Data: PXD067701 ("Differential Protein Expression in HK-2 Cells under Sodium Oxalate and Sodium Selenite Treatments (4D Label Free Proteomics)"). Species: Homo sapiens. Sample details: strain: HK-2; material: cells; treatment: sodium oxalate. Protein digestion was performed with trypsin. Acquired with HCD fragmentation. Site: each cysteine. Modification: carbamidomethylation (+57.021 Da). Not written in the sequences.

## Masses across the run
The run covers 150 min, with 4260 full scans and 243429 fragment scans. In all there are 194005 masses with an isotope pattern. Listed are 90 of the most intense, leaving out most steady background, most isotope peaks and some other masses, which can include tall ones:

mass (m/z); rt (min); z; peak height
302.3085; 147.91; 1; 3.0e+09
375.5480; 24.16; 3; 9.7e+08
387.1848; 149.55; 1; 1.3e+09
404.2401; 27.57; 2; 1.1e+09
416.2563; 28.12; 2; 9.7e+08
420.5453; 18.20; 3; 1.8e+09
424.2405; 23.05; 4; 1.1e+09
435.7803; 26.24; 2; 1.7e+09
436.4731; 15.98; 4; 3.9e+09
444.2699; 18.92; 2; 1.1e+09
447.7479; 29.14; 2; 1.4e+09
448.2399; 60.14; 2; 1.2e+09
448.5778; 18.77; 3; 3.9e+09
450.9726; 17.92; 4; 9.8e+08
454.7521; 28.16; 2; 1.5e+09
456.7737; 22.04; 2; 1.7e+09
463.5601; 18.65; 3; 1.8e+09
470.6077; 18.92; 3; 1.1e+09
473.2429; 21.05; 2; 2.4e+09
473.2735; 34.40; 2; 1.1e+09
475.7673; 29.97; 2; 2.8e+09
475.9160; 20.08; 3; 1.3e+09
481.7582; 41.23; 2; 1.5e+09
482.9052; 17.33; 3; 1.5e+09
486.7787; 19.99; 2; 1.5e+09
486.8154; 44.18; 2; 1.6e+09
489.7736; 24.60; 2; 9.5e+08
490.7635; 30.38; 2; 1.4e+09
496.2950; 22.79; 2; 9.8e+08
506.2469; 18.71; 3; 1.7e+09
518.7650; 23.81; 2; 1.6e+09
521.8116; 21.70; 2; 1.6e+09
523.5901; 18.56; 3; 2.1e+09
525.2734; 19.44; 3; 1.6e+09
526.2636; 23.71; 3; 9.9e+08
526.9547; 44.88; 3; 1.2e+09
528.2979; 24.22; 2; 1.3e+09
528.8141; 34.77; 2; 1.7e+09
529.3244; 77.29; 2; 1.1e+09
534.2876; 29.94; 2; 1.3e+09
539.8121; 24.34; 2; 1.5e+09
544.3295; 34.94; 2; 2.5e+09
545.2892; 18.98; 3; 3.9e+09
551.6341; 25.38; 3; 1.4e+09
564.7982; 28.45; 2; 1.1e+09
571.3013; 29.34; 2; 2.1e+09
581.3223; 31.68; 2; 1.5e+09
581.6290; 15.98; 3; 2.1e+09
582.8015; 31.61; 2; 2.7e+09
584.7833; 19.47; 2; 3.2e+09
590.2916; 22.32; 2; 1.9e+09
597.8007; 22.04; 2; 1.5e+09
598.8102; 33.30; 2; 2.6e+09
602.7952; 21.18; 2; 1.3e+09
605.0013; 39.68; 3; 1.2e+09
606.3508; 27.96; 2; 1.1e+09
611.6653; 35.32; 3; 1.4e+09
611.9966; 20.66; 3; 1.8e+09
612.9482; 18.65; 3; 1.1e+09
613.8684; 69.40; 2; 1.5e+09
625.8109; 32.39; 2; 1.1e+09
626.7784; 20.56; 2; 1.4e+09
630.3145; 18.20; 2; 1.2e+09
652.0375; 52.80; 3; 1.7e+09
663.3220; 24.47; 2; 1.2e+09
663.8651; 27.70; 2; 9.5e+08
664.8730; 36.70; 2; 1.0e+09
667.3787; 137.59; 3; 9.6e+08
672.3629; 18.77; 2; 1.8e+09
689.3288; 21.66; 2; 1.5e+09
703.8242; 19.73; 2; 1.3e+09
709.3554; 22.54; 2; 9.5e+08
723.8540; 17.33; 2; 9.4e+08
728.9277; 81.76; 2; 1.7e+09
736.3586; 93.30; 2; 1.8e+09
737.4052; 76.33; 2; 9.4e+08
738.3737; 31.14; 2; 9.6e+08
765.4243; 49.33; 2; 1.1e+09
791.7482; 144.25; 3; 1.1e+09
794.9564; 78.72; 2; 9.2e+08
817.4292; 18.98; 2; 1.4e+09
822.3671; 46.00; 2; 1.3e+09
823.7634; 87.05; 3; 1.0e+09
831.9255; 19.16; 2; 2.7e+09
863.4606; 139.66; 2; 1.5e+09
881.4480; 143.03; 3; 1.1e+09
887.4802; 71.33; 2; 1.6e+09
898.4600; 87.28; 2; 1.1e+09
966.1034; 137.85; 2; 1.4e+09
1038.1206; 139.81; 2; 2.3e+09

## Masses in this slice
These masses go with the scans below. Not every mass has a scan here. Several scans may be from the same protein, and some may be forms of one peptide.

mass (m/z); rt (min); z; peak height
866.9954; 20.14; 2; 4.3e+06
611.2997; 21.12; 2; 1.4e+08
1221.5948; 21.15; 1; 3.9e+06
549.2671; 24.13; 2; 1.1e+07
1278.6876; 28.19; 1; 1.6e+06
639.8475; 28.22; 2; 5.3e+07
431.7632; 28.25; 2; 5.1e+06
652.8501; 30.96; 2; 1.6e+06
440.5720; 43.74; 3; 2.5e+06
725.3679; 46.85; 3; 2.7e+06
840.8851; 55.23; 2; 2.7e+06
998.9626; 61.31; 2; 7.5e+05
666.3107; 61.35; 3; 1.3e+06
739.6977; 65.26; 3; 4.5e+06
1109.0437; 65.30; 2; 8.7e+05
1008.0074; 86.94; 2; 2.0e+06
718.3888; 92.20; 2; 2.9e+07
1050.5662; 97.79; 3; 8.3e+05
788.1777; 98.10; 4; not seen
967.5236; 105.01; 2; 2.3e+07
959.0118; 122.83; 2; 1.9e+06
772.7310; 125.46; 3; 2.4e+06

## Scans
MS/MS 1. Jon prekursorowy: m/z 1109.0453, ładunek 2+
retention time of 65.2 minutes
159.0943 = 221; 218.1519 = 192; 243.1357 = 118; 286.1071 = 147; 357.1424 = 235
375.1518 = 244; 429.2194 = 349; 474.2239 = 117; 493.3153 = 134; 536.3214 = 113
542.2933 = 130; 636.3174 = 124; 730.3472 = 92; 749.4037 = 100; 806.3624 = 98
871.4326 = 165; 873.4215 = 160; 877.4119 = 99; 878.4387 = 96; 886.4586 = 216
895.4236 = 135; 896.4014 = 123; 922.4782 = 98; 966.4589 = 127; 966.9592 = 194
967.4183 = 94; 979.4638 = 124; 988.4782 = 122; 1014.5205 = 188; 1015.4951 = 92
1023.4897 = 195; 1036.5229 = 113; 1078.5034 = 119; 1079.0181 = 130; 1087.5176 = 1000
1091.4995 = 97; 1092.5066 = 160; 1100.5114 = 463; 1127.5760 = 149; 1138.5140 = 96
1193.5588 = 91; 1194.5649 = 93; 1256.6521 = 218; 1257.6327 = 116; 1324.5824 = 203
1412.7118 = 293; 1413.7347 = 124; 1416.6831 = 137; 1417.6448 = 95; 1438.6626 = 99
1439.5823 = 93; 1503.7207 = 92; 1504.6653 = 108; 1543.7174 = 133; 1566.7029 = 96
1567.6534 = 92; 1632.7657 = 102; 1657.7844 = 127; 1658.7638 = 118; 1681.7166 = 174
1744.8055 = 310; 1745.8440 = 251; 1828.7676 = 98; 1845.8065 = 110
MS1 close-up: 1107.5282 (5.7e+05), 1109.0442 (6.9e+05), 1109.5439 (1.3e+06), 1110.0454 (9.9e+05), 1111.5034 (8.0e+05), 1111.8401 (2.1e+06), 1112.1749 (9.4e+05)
Rank 1: IEWLESHQDADIEDFK[+43.0058]AK
Est. probability: 90%
Annotation: y2 = 218.1519; y4 = 536.3214; y10 = 1194.5649; y12 2+ = 730.3472; b2 = 243.1357; b3 = 429.2194; b4 = 542.2933; b7 = 895.4236; b8 = 1023.4897; b9 = 1138.5140; b11 = 1324.5824; b13 = 1566.7029; b14 = 1681.7166; b15 = 1828.7676; y16-NH3 2+ = 979.4638; b7-H2O = 877.4119; p-NH3 2+ = 1100.5114; immonium W = 159.0943

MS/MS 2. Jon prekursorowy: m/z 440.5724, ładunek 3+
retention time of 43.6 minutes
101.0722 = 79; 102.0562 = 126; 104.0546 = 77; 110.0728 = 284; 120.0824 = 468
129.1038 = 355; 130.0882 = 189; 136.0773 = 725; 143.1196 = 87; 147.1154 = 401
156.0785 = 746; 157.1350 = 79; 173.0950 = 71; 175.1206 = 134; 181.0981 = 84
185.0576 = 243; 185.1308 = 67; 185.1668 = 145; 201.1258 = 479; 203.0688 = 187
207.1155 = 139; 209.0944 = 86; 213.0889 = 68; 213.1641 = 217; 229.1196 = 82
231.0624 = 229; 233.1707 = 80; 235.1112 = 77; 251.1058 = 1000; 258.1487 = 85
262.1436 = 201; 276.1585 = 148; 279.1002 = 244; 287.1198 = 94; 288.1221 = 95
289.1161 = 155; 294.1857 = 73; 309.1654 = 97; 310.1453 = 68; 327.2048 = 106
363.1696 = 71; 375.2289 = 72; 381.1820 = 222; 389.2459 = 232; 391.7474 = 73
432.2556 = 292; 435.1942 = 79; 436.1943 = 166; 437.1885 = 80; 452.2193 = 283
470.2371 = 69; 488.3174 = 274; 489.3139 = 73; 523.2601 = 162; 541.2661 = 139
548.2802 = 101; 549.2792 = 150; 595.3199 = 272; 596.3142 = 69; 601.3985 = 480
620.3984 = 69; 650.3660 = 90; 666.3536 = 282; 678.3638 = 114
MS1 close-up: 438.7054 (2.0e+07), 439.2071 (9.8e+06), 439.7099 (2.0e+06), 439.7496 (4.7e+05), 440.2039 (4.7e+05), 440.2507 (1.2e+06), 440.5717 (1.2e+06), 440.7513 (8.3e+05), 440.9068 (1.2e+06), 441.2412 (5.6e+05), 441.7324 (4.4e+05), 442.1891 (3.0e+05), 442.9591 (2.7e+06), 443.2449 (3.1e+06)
Rank 1: EPTAAALAYGLDK
Est. probability: 50%
Next best: EPTAAAIAYGLDK (50%)
Annotation (first sequence): y1 = 147.1154; y2 = 262.1436; y3 = 375.2289; y4 = 432.2556; y5 = 595.3199; y6 = 666.3536; b5 = 470.2371; b6 = 541.2661; y1-H2O = 129.1038; y1-NH3 = 130.0882; b2-H2O = 209.0944; b3-H2O = 310.1453; b4-H2O = 381.1820; b5-H2O = 452.2193; b6-H2O = 523.2601; a1 = 102.0562; int. AAAL = 327.2048; immonium Y = 136.0773

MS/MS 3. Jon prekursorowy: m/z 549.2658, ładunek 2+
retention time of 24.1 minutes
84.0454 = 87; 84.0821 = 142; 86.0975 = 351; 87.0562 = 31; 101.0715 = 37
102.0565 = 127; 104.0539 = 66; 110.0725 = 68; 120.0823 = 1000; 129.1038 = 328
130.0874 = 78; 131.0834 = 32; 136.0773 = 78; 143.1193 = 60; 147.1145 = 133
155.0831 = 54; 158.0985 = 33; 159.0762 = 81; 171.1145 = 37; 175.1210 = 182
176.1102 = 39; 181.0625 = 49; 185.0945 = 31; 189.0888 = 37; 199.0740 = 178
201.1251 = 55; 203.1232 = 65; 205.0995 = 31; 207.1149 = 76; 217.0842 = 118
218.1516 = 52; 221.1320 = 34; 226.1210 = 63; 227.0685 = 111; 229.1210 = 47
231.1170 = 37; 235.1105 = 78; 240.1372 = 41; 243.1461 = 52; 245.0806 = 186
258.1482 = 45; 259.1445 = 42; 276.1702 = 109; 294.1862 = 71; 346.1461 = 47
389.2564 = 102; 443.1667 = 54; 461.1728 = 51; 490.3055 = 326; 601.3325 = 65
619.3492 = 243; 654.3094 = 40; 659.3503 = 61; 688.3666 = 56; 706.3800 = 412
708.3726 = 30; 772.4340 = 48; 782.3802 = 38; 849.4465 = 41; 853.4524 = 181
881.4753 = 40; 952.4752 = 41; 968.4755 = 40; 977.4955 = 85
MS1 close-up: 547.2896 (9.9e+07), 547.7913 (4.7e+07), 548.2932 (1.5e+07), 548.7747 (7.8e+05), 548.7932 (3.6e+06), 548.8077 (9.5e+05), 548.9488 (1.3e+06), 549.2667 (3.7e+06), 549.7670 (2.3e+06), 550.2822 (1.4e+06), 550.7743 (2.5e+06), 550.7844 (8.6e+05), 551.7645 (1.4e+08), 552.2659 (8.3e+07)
Rank 1: EDFSETLTR
Est. probability: 99%
Annotation: y1 = 175.1210; y2 = 276.1702; y3 = 389.2564; y4 = 490.3055; y5 = 619.3492; y6 = 706.3800; y7 = 853.4524; y8 = 968.4755; b2 = 245.0806; y2-NH3 = 259.1445; y5-H2O = 601.3325; y6-H2O = 688.3666; b2-H2O = 227.0685; b4-H2O = 461.1728; a1 = 102.0565; a2 = 217.0842; int. FS-CO = 207.1149; int. FS = 235.1105; immonium E-H2O = 84.0454; immonium L/I = 86.0975; immonium F = 120.0823

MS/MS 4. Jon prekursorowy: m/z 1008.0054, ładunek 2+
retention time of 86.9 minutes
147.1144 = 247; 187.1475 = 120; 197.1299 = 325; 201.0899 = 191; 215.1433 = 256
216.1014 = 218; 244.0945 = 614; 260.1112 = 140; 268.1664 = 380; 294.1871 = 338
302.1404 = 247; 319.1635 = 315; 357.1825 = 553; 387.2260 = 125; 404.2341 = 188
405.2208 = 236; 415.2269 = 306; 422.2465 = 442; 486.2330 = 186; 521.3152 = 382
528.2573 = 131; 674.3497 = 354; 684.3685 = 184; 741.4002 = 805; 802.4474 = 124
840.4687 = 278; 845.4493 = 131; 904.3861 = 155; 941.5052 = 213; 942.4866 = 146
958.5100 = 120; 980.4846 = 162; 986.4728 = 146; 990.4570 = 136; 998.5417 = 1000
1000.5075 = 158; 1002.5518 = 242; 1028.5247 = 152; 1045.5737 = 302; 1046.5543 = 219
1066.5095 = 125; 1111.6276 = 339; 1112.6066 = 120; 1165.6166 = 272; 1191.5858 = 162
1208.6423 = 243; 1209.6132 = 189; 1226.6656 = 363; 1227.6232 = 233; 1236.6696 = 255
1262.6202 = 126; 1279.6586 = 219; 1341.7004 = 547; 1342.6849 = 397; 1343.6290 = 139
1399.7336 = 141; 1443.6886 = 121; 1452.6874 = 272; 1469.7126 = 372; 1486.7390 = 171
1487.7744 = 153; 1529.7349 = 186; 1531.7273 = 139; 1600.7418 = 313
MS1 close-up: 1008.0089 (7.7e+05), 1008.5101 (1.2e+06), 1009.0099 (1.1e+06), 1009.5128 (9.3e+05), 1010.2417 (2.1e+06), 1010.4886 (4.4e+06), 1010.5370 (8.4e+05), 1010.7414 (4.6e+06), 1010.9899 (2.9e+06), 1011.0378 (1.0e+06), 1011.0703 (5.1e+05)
Rank 1: NELESYAYSLK[+43.0058]NQIGDK
Est. probability: 60%
Annotation: y1 = 147.1144; y3 = 319.1635; y6 = 674.3497; y7 = 845.4493; y9 = 1045.5737; y10 = 1208.6423; y11 = 1279.6586; y13 = 1529.7349; b2 = 244.0945; b3 = 357.1825; y3-NH3 = 302.1404; y4-NH3 = 415.2269; y8-NH3 = 941.5052; y9-NH3 = 1028.5247; y10-NH3 = 1191.5858; y11-NH3 = 1262.6202; a2 = 216.1014

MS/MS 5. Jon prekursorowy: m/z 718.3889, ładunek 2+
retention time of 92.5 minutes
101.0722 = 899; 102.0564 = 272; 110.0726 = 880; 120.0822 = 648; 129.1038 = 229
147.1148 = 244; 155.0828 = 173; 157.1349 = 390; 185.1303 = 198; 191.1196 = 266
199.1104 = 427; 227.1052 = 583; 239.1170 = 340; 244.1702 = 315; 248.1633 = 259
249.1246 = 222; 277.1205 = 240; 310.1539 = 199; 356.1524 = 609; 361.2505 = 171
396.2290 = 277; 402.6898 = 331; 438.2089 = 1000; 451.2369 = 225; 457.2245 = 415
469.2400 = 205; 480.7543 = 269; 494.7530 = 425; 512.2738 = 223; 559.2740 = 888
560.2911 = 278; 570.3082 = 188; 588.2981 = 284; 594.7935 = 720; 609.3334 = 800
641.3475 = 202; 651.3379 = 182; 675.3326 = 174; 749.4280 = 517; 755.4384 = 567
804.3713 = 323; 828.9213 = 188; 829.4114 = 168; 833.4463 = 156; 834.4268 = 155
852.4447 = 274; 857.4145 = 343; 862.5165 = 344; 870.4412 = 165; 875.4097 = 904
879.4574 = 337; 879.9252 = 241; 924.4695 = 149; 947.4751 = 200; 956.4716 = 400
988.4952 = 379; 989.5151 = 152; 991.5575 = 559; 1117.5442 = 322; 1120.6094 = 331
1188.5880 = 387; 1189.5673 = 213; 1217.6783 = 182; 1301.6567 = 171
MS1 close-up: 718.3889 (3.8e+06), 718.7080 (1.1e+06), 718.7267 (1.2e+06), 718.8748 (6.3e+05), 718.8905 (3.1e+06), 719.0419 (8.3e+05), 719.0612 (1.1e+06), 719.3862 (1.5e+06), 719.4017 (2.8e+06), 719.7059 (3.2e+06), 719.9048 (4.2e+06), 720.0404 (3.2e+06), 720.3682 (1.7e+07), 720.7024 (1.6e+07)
Rank 1: FAPEEISAMVLTK
Est. probability: 99%
Annotation: y1 = 147.1148; y2 = 248.1633; y3 = 361.2505; y7 = 749.4280; y8 = 862.5165; y9 = 991.5575; y10 = 1120.6094; y11 = 1217.6783; y11 2+ = 609.3334; b11 = 1188.5880; y1-H2O = 129.1038; a2 = 191.1196; immonium E = 102.0564; immonium F = 120.0822

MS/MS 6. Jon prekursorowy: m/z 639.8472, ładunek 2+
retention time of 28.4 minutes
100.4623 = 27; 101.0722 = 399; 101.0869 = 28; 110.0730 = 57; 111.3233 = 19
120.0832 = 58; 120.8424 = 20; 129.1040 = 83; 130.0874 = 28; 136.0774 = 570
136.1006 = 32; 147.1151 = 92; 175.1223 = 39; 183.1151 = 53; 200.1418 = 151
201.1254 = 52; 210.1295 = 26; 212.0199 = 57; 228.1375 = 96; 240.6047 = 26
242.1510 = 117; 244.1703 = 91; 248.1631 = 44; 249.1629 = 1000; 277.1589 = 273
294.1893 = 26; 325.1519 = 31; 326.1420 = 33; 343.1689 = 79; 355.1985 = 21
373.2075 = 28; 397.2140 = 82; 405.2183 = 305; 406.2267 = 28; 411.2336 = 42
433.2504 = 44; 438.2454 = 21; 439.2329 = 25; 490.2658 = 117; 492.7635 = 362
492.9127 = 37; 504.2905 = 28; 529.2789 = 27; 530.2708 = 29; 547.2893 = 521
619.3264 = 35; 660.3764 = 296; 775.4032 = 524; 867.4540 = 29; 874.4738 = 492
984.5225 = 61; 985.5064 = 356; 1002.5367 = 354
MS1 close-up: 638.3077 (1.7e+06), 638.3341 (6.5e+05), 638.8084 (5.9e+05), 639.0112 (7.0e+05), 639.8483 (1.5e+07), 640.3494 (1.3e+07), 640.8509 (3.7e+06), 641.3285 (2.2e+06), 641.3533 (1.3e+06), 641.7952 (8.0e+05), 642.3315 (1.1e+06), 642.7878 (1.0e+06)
Rank 1: YIQVDIGGGQTK
Est. probability: 99%
Annotation: y1 = 147.1151; y2 = 248.1631; y4 = 433.2504; y5 = 490.2658; y6 = 547.2893; y7 = 660.3764; y8 = 775.4032; y9 = 874.4738; y10 = 1002.5367; b2 = 277.1589; b3 = 405.2183; b4 = 504.2905; y1-H2O = 129.1040; y1-NH3 = 130.0874; y6-H2O = 529.2789; y6-NH3 = 530.2708; y10-H2O = 984.5225; y10-NH3 = 985.5064; y10-H2O 2+ = 492.7635; a2 = 249.1629; int. QV-CO = 200.1418; int. QV = 228.1375; int. IQ = 242.1510; immonium Q = 101.0722; immonium Y = 136.0774

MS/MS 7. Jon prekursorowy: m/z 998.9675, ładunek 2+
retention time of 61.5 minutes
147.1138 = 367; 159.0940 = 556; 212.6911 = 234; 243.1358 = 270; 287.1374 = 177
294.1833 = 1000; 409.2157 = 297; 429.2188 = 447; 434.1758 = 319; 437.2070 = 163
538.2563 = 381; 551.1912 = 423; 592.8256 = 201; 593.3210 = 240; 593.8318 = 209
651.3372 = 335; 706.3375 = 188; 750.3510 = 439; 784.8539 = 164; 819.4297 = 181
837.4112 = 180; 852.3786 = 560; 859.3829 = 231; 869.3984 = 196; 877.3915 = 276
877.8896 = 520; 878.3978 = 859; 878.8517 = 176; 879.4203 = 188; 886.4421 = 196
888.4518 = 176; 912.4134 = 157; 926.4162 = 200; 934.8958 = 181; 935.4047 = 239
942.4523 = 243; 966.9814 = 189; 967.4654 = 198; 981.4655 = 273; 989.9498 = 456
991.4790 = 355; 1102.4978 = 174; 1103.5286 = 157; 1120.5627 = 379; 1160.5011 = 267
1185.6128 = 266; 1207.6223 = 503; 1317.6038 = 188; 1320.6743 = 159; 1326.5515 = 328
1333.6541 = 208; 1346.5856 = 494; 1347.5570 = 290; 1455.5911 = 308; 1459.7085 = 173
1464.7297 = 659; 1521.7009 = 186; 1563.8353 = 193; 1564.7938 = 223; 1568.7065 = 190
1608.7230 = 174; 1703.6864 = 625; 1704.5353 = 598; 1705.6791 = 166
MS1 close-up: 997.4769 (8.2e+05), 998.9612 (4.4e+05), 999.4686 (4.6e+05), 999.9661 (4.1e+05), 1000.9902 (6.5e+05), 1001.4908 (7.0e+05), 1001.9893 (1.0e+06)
Rank 1: IEWLESHQDADIEDFK + a sodium ion in place of a proton (+21.982 Da) (site open)
Est. probability: 90%
Annotation: y1 = 147.1138; y2 = 294.1833; y3 = 409.2157; y4 = 538.2563; y5 = 651.3372; y7 = 837.4112; y11 = 1326.5515; y12 = 1455.5911; y13 = 1568.7065; y13 2+ = 784.8539; y14 2+ = 877.8896; b2 = 243.1358; b3 = 429.2188; b9 = 1160.5011; b11 = 1346.5856; b14 = 1703.6864; b14 2+ = 852.3786; p-H2O 2+ = 989.9498; immonium W = 159.0940; y14 2+ iso1 = 878.3978

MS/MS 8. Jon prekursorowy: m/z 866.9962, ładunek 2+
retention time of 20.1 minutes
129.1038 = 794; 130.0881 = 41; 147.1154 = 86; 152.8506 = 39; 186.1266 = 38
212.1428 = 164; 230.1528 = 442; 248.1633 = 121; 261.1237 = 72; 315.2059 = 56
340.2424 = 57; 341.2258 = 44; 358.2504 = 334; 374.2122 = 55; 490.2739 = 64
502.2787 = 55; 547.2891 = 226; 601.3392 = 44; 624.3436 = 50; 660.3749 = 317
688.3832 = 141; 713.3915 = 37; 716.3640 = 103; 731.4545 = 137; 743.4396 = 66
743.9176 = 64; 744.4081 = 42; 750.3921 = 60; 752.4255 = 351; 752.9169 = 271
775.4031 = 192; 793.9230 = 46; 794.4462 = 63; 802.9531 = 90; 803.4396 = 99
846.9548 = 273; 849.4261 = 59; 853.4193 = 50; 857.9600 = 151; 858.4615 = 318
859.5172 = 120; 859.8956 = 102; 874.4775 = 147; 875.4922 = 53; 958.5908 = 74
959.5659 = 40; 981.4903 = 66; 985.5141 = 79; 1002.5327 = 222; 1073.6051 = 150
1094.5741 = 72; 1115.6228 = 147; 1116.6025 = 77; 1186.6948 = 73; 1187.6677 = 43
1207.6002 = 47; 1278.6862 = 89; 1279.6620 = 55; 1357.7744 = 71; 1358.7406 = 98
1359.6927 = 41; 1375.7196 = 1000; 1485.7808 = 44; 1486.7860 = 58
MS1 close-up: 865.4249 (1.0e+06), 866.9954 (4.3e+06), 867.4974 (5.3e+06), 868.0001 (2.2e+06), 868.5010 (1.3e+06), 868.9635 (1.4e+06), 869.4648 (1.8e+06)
Compared with scan 6, the neutral mass is about 454.30 Da heavier. Recurring here: scan 6's y1, y2, y5, y6, y7, y8, y9 and y10. Shifted by that mass: scan 6's b2 to 731.4545 (b6 here), b3 to 859.5172 (b7 here), b4 to 958.5908 (b8 here).
Rank 1: KTKPYIQVDIGGGQTK
Est. probability: 99%
Annotation: y1 = 147.1154; y2 = 248.1633; y5 = 490.2739; y6 = 547.2891; y7 = 660.3749; y8 = 775.4031; y9 = 874.4775; y10 = 1002.5327; y11 = 1115.6228; y12 = 1278.6862; y13 = 1375.7196; y13 2+ = 688.3832; y14 2+ = 752.4255; y15 2+ = 802.9531; b2 = 230.1528; b3 = 358.2504; b6 = 731.4545; b7 = 859.5172; b8 = 958.5908; b9 = 1073.6051; b10 = 1186.6948; b13 = 1357.7744; y1-H2O = 129.1038; y1-NH3 = 130.0881; y10-NH3 = 985.5141; y14-NH3 = 1486.7860; y14-NH3 2+ = 743.9176; y15-NH3 2+ = 794.4462; b2-H2O = 212.1428; b3-H2O = 340.2424; b3-NH3 = 341.2258; b5-NH3 = 601.3392; int. PYI = 374.2122

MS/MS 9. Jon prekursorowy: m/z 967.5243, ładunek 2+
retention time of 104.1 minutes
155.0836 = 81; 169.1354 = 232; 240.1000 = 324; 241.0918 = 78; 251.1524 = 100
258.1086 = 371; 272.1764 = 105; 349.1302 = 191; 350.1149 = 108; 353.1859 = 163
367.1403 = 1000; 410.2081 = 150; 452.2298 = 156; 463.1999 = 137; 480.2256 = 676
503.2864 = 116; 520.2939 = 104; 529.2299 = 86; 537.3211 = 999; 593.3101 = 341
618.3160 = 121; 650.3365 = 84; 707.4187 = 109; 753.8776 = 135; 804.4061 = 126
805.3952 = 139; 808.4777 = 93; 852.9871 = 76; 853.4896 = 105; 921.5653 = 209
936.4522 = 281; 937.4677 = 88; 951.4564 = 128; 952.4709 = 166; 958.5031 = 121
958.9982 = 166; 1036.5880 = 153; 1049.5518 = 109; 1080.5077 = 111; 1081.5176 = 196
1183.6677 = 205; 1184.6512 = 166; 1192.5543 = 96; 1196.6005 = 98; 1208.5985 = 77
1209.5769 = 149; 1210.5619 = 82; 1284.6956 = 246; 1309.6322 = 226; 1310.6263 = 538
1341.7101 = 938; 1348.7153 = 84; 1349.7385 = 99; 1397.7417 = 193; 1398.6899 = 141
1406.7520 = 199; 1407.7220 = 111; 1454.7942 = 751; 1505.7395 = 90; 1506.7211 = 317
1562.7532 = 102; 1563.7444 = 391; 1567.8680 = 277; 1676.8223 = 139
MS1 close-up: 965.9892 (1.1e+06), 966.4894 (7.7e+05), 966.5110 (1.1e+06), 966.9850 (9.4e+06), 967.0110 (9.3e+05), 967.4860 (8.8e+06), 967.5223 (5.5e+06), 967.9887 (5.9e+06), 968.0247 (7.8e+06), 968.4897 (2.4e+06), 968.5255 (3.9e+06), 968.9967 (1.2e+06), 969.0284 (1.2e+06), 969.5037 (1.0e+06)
Rank 1: DNHLLGTFDLTGIPPAPR
Est. probability: 99%
Annotation: y2 = 272.1764; y5 = 537.3211; y7 = 707.4187; y8 = 808.4777; y9 = 921.5653; y10 = 1036.5880; y11 = 1183.6677; y12 = 1284.6956; y13 = 1341.7101; y14 = 1454.7942; y15 = 1567.8680; y16 2+ = 852.9871; b3 = 367.1403; b4 = 480.2256; b5 = 593.3101; b6 = 650.3365; b13 = 1397.7417; y5-NH3 = 520.2939; b3-H2O = 349.1302; b3-NH3 = 350.1149; b4-NH3 = 463.1999; b11-H2O = 1209.5769; b11-NH3 = 1210.5619; a4 = 452.2298; p-H2O 2+ = 958.5031; p-NH3 2+ = 958.9982; int. HL = 251.1524; y16 2+ iso1 = 853.4896
Probably mixed in: EQLGPVTQEFWDNLEK [z=2] - y4 = 503.2864; y5 = 618.3160; y8 = 1080.5077; y12 = 1505.7395

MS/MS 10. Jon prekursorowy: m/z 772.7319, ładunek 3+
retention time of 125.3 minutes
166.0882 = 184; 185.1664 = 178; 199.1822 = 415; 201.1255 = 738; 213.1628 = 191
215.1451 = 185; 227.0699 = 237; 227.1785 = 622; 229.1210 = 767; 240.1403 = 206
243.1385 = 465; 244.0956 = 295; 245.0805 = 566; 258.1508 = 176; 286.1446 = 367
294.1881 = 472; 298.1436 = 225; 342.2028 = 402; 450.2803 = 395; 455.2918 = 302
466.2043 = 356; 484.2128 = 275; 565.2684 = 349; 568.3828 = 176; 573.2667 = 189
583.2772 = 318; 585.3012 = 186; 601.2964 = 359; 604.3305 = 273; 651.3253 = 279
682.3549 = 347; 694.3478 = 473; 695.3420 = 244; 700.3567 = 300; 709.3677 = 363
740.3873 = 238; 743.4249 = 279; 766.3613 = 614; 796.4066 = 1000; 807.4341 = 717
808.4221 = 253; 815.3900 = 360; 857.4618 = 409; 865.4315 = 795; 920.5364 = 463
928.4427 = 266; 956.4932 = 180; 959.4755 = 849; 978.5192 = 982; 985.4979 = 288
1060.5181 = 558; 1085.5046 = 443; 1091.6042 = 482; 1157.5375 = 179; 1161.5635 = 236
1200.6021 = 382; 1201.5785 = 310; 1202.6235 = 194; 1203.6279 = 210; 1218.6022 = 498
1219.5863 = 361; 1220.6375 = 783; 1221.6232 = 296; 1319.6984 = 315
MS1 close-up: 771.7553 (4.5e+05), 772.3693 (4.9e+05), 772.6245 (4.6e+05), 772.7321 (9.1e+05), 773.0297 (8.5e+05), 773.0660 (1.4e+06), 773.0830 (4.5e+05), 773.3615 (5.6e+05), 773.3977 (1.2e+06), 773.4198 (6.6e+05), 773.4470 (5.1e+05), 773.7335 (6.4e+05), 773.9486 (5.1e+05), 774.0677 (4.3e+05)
Rank 1: EDVGTVVGIDLGTTYSCVGVFK
Est. probability: 90%
Annotation: y2 = 294.1881; y4 = 450.2803; y6 = 709.3677; y7 = 796.4066; y8 = 959.4755; y9 = 1060.5181; y10 = 1161.5635; y11 = 1218.6022; b2 = 245.0805; b6 = 601.2964; b7 = 700.3567; b10 = 985.4979; y11-H2O = 1200.6021; y11-NH3 = 1201.5785; y19-NH3 2+ = 978.5192; b2-H2O = 227.0699; b5-H2O = 484.2128; b6-H2O = 583.2772; b7-H2O = 682.3549; int. GID = 286.1446; int. IDL = 342.2028

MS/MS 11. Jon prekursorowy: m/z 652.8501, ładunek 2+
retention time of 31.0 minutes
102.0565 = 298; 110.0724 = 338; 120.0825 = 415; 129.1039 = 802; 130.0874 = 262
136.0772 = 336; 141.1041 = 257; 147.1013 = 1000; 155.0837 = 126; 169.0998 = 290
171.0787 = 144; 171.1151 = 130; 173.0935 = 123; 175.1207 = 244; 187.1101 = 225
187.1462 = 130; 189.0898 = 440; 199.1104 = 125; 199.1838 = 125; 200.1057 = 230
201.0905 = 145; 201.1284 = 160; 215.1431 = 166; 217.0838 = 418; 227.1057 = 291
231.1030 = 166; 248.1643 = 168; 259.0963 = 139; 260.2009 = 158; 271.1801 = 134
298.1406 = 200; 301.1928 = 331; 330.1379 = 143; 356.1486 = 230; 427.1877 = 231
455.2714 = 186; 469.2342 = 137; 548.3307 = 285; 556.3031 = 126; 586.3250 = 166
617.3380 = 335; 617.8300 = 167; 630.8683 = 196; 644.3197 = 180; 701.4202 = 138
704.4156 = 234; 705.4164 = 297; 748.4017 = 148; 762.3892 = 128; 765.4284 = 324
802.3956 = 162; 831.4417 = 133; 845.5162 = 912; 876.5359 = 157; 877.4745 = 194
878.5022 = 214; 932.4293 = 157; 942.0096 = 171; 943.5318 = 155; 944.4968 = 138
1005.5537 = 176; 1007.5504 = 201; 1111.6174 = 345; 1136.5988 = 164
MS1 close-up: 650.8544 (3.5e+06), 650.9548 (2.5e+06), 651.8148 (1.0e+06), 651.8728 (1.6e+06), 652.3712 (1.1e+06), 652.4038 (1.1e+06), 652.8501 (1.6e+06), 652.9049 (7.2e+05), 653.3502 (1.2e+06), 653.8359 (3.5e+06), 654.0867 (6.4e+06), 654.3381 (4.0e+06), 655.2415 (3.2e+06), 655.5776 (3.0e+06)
Rank 1: APEEISAM[+15.9949]VLTK
Est. probability: 70%
Annotation: y2 = 248.1643; y7 = 765.4284; y8 = 878.5022; y9 = 1007.5504; y10 = 1136.5988; y11 2+ = 617.3380; b2 = 169.0998; b3 = 298.1406; b4 = 427.1877; y1-H2O = 129.1039; y1-NH3 = 130.0874; y7-NH3 = 748.4017; a2 = 141.1041; p-NH3 2+ = 644.3197; immonium E = 102.0565

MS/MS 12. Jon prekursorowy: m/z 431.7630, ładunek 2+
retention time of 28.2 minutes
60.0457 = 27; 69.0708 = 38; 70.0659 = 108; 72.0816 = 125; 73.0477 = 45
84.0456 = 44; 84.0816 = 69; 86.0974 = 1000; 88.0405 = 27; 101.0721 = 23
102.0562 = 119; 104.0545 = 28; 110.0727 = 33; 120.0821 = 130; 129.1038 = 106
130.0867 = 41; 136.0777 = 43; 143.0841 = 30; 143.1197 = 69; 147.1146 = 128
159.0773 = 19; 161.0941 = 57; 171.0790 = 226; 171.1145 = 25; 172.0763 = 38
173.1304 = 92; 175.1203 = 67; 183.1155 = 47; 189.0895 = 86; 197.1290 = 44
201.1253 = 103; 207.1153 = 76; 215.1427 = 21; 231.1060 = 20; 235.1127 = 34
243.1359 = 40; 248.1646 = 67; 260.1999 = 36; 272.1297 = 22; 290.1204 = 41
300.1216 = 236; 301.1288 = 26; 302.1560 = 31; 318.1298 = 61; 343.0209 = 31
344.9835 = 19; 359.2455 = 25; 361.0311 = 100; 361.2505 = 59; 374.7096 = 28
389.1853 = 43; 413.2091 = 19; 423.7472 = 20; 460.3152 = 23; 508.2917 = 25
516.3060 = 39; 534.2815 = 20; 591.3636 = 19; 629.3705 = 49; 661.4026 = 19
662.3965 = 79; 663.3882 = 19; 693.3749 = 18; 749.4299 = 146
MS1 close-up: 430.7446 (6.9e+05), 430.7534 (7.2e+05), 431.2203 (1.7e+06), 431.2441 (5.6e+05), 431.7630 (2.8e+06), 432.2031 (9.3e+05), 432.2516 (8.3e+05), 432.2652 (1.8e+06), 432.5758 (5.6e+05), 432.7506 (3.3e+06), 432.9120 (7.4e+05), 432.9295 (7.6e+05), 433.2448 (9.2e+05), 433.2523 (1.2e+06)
Compared with scan 5, the neutral mass is about 573.25 Da lighter. The peaks in common include that scan's y1, y2, y3 and y7.
Rank 1: ISAMVLTK
Est. probability: 99%
Annotation: y1 = 147.1146; y2 = 248.1646; y3 = 361.2505; y4 = 460.3152; y5 = 591.3636; y6 = 662.3965; y7 = 749.4299; b2 = 201.1253; y1-H2O = 129.1038; y1-NH3 = 130.0867; b2-H2O = 183.1155; a2 = 173.1304; int. SA = 159.0773; int. LT-H2O = 197.1290; int. LT = 215.1427; int. SAM = 290.1204; int. AMV = 302.1560; immonium S = 60.0457; immonium V = 72.0816; immonium K-NH3 = 84.0816; immonium L/I = 86.0974; immonium M = 104.0545

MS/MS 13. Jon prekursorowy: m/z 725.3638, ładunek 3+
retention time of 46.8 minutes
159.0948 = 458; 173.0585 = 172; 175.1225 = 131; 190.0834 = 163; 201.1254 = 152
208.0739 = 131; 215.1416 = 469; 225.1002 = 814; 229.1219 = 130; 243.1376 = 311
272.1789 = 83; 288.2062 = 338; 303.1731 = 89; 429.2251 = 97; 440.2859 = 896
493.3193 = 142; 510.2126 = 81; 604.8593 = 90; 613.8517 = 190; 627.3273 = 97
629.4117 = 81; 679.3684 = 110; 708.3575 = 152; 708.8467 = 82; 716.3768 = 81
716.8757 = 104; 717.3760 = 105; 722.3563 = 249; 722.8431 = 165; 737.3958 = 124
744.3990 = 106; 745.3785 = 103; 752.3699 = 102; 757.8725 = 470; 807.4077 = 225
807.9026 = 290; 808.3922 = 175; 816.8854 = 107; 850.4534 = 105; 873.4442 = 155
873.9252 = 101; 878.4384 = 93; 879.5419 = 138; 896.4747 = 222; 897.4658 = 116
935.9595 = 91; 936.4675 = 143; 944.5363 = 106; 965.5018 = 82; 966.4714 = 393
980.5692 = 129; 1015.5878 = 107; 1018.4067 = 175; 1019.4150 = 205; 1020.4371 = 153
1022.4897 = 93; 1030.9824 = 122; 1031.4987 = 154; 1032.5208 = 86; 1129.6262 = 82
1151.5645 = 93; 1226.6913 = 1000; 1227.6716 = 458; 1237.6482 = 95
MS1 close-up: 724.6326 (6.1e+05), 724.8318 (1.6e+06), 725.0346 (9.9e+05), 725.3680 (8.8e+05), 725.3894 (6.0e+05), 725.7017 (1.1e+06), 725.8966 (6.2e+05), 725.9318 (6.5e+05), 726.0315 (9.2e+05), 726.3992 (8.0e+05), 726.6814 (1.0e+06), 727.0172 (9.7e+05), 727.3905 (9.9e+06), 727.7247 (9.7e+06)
Against scan 1, this peptide measures about 43.01 Da lighter. Recurring here: scan 1's b2 and b3. Shifted by that mass, divided by the ion's charge: that scan's y4 to 493.3193, y10 to 1151.5645, y12 2+ to 708.8467.
Rank 1: IEWLESHQDADIEDFKAK
Est. probability: 99%
Annotation: y4 = 493.3193; y6 = 737.3958; y7 = 850.4534; y8 = 965.5018; y10 = 1151.5645; y12 2+ = 708.8467; y13 2+ = 752.3699; y14 2+ = 816.8854; y15 2+ = 873.4442; y16 2+ = 966.4714; y17 2+ = 1030.9824; b2 = 243.1376; b3 = 429.2251; y2-NH3 = 201.1254; y17-NH3 2+ = 1022.4897; a2 = 215.1416; immonium W = 159.0948

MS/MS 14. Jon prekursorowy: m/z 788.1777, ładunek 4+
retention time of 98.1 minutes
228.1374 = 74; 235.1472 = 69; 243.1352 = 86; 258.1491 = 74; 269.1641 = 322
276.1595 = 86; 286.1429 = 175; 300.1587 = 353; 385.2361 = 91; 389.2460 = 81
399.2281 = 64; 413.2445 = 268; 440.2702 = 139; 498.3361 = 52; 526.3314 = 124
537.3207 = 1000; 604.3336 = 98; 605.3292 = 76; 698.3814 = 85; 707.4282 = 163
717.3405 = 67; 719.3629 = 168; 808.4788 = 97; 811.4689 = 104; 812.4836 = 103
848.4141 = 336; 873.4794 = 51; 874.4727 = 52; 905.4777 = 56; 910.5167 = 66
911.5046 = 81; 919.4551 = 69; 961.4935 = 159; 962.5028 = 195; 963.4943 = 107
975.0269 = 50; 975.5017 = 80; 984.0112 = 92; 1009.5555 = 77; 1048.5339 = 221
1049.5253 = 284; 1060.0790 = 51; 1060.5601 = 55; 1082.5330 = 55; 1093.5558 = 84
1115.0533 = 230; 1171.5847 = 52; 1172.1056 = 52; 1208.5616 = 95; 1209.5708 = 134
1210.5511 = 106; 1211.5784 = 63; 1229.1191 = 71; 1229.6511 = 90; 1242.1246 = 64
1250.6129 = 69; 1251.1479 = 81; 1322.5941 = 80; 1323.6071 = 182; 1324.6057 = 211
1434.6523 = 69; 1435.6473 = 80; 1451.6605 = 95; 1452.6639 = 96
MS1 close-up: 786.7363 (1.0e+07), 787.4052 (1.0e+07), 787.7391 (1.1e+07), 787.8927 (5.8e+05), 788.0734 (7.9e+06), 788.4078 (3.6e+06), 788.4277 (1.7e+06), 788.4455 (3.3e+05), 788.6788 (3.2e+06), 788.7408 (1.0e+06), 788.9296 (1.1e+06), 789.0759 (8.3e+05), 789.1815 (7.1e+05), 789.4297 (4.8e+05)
Rank 1: VYEGERPLTK[+43.0058]DNHLLGTFDLTGIPPAPR
Est. probability: 20%
Next best: [+43.0058]-VYEGERPLTKDNHLLGTFDLTGIPPAPR (10%)
Annotation (first sequence): y4 = 440.2702; y5 = 537.3207; y5 2+ = 269.1641; y7 = 707.4282; y8 = 808.4788; b14 2+ = 848.4141; b17 2+ = 984.0112; b19 2+ = 1115.0533; b20 2+ = 1171.5847; b22 2+ = 1250.6129; b6-NH3 = 717.3405; b17-NH3 2+ = 975.5017; b18-H2O 2+ = 1048.5339; b22-NH3 2+ = 1242.1246; a2 = 235.1472

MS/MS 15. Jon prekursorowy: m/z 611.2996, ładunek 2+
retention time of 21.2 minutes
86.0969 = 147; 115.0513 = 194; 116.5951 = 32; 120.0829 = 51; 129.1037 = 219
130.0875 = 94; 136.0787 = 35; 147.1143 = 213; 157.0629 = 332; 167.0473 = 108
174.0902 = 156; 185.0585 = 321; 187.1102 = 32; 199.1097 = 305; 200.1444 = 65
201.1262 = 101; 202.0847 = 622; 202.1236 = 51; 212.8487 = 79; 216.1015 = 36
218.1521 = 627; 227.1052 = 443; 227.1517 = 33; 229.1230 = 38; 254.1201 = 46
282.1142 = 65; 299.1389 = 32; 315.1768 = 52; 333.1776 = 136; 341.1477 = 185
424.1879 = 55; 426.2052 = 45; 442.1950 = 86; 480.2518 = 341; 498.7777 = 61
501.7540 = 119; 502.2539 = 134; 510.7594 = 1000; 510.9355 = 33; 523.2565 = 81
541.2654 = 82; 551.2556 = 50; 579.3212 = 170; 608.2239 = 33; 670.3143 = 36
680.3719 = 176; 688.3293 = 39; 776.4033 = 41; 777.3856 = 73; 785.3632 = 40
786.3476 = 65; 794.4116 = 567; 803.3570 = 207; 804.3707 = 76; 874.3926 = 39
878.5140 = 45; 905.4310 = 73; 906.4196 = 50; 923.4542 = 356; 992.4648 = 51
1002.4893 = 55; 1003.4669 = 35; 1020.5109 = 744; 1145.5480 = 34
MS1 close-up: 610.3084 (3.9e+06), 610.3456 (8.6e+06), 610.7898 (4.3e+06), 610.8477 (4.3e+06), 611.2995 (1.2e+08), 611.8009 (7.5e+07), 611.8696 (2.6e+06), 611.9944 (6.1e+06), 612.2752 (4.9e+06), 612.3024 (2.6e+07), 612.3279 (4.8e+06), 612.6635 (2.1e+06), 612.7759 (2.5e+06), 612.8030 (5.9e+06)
Rank 1: SNPENTVFDAK
Est. probability: 99%
Annotation: y1 = 147.1143; y2 = 218.1521; y3 = 333.1776; y4 = 480.2518; y5 = 579.3212; y6 = 680.3719; y7 = 794.4116; y8 = 923.4542; y9 = 1020.5109; y9 2+ = 510.7594; b2 = 202.0847; b3 = 299.1389; y1-H2O = 129.1037; y1-NH3 = 130.0875; y2-NH3 = 201.1262; y7-H2O = 776.4033; y7-NH3 = 777.3856; y9-H2O = 1002.4893; y9-H2O 2+ = 501.7540; b2-NH3 = 185.0585; b3-NH3 = 282.1142; a2 = 174.0902; int. PE-CO = 199.1097; int. NT = 216.1015; int. PE = 227.1052; int. NPE = 341.1477; int. PENT = 442.1950; int. PENTV = 541.2654; immonium F = 120.0829; y9-H2O 2+ iso1 = 502.2539

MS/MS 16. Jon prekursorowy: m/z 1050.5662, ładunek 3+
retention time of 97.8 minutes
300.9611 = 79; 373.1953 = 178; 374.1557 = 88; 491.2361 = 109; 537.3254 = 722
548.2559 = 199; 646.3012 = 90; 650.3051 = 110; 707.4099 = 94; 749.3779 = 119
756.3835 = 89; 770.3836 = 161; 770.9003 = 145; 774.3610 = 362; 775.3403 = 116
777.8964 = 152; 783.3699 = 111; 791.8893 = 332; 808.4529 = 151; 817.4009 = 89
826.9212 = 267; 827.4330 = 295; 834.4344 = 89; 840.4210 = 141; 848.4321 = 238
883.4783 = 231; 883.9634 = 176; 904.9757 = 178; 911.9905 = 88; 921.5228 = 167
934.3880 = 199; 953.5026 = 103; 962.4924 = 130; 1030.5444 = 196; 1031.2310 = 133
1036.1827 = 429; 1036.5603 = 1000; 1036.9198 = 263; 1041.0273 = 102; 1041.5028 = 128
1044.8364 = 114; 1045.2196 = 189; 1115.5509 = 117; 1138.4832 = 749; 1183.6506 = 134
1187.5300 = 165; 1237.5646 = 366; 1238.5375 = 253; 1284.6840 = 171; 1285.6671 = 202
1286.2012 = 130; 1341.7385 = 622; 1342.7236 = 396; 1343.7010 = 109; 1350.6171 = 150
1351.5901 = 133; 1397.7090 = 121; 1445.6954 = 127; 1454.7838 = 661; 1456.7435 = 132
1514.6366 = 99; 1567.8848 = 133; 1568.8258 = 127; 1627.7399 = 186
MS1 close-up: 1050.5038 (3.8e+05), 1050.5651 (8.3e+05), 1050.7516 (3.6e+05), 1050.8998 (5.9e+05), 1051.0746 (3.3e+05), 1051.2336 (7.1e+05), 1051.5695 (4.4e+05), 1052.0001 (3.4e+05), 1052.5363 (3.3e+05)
Rank 1: VYEGERPLTK[+43.0058]DNHLLGTFDLTGIPPAPR
Est. probability: 35%
Annotation: y7 = 707.4099; y8 = 808.4529; y10 = 1036.5603; y11 = 1183.6506; y12 = 1284.6840; y13 = 1341.7385; y14 = 1454.7838; y15 = 1567.8848; b12 = 1445.6954; b13 2+ = 791.8893; b14 2+ = 848.4321; b15 2+ = 904.9757; y24-NH3 2+ = 1342.7236; b13-NH3 2+ = 783.3699

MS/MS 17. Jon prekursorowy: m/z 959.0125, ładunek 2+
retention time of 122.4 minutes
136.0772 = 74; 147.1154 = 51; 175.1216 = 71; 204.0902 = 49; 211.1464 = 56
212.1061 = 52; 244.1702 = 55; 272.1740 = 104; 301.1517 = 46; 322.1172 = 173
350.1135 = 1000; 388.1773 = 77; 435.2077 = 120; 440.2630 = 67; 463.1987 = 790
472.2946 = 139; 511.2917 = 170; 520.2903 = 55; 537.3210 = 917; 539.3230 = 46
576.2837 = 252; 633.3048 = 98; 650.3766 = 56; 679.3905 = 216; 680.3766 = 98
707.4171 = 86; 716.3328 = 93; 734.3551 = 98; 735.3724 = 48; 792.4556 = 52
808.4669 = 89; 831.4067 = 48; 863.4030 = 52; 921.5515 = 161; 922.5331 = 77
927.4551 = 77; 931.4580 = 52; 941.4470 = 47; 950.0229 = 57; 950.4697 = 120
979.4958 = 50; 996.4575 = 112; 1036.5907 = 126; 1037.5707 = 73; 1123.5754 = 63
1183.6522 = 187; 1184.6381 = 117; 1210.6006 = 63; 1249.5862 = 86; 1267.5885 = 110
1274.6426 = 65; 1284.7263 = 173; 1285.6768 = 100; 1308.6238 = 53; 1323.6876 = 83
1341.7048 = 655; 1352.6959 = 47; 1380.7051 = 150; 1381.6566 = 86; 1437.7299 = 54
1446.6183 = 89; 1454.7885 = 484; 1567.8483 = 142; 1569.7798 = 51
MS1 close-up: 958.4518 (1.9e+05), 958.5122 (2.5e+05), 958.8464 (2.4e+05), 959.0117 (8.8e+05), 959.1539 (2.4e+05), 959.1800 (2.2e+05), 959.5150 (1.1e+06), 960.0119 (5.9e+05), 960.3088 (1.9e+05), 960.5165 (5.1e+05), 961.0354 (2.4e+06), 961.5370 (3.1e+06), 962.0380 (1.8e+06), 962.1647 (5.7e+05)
Relative to scan 9, the neutral mass is about 17.02 Da lighter. Recurring here: that scan's y5, y7, y8, y9, y10, y11, y13 and y14. Moved by the same mass: that scan's b3 to 350.1135, b4 to 463.1987, b5 to 576.2837, b6 to 633.3048, b13 to 1380.7051.
Rank 1: DN[-17.0265]HLLGTFDLTGIPPAPR
Est. probability: 70%
Annotation: y1 = 175.1216; y2 = 272.1740; y4 = 440.2630; y5 = 537.3210; y7 = 707.4171; y8 = 808.4669; y9 = 921.5515; y10 = 1036.5907; y11 = 1183.6522; y12 = 1284.7263; y13 = 1341.7048; y14 = 1454.7885; b3 = 350.1135; b4 = 463.1987; b5 = 576.2837; b6 = 633.3048; b7 = 734.3551; b9 = 996.4575; b11 = 1210.6006; b12 = 1267.5885; b13 = 1380.7051; y5-NH3 = 520.2903; y13-H2O = 1323.6876; b7-H2O = 716.3328; b8-H2O = 863.4030; b12-H2O = 1249.5862; a3 = 322.1172; a13 = 1352.6959; p-NH3 2+ = 950.4697; int. IP = 211.1464

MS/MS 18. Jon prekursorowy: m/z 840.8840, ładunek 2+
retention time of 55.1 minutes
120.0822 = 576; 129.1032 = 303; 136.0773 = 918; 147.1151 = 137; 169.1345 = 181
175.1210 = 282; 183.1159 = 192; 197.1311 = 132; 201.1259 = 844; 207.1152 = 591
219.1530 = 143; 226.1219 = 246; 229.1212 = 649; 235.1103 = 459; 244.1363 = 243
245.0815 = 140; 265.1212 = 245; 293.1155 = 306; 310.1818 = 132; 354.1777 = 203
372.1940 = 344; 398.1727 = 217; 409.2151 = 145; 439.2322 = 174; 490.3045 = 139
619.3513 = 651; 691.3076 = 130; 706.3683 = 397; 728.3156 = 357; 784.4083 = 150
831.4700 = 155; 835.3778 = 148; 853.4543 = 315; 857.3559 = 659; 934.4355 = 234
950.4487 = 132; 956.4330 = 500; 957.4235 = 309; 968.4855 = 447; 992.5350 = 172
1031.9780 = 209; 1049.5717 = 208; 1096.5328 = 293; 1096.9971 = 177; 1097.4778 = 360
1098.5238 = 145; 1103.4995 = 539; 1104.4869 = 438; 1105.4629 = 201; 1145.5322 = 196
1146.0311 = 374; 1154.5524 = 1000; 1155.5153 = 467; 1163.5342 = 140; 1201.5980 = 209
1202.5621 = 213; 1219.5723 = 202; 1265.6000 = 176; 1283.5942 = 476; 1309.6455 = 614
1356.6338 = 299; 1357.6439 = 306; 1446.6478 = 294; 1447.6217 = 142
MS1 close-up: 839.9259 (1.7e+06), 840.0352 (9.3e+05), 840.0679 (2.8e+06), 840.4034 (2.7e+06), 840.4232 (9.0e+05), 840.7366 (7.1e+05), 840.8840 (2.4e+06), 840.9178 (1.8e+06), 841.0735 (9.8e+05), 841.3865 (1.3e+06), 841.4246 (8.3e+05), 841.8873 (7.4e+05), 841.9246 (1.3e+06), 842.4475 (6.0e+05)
Against scan 3, the neutral mass is about 583.24 Da heavier. Recurring here: scan 3's y1, y4, y5, y6, y7 and y8.
Rank 1: SFYEGEDFSETLTR
Est. probability: 99%
Annotation: y1 = 175.1210; y4 = 490.3045; y5 = 619.3513; y6 = 706.3683; y7 = 853.4543; y8 = 968.4855; y10 = 1154.5524; y11 = 1283.5942; y12 = 1446.6478; b2 = 235.1103; b3 = 398.1727; y8-H2O = 950.4487; y11-H2O = 1265.6000; a2 = 207.1152; immonium F = 120.0822; immonium Y = 136.0773

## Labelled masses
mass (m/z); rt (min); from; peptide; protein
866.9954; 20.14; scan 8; KTKPYIQVDIGGGQTK; HSPA5
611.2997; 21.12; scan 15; SNPENTVFDAK; HSPA5
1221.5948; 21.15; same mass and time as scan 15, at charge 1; SNPENTVFDAK; HSPA5
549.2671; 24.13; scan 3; EDFSETLTR; HSPA5
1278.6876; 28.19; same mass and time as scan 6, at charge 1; YIQVDIGGGQTK; HSPA5
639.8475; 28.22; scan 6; YIQVDIGGGQTK; HSPA5
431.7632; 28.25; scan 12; ISAMVLTK; HSPA5
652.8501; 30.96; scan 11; APEEISAM[+15.9949]VLTK (uncertain); HSPA5, if the peptide is right
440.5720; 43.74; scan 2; EPTAAALAYGLDK (I or L uncertain); HSPA5 (or a close relative)
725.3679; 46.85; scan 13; IEWLESHQDADIEDFKAK; HSPA5
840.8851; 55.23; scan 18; SFYEGEDFSETLTR; HSPA5
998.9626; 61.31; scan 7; IEWLESHQDADIEDFK and a sodium ion in place of a proton (+21.982 Da), position not fixed by the fragments; HSPA5
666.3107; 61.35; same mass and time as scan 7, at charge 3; IEWLESHQDADIEDFK and a sodium ion in place of a proton (+21.982 Da), position not fixed by the fragments; HSPA5
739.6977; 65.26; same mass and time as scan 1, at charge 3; IEWLESHQDADIEDFK[+43.0058]AK; HSPA5
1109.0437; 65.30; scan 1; IEWLESHQDADIEDFK[+43.0058]AK; HSPA5
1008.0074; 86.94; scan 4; NELESYAYSLK[+43.0058]NQIGDK (uncertain); HSPA5, if the peptide is right
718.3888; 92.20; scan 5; FAPEEISAMVLTK; HSPA5
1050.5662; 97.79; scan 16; VYEGERPLTK[+43.0058]DNHLLGTFDLTGIPPAPR (only a guess); HSPA5, if the peptide is right
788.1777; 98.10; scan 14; VYEGERPLTK[+43.0058]DNHLLGTFDLTGIPPAPR (only a guess); HSPA5, if the peptide is right
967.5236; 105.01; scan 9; DNHLLGTFDLTGIPPAPR; HSPA5
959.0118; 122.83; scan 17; DN[-17.0265]HLLGTFDLTGIPPAPR (uncertain); HSPA5, if the peptide is right
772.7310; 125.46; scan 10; EDVGTVVGIDLGTTYSCVGVFK; HSPA5

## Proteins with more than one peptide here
- Scans 1, 2, 3, 5, 6, 7, 8, 9, 10, 12, 13, 15 and 18: 12 peptides of Endoplasmic reticulum chaperone BiP (HSPA5, P11021). These scans cover residues 25-46, 86-96, 123-138, 140-152, 201-213, 311-324, 475-492 and 602-619 of its 654 residues. 1 of the peptides could also come from a close relative. Scans 4, 11, 14, 16 and 17 may belong here too.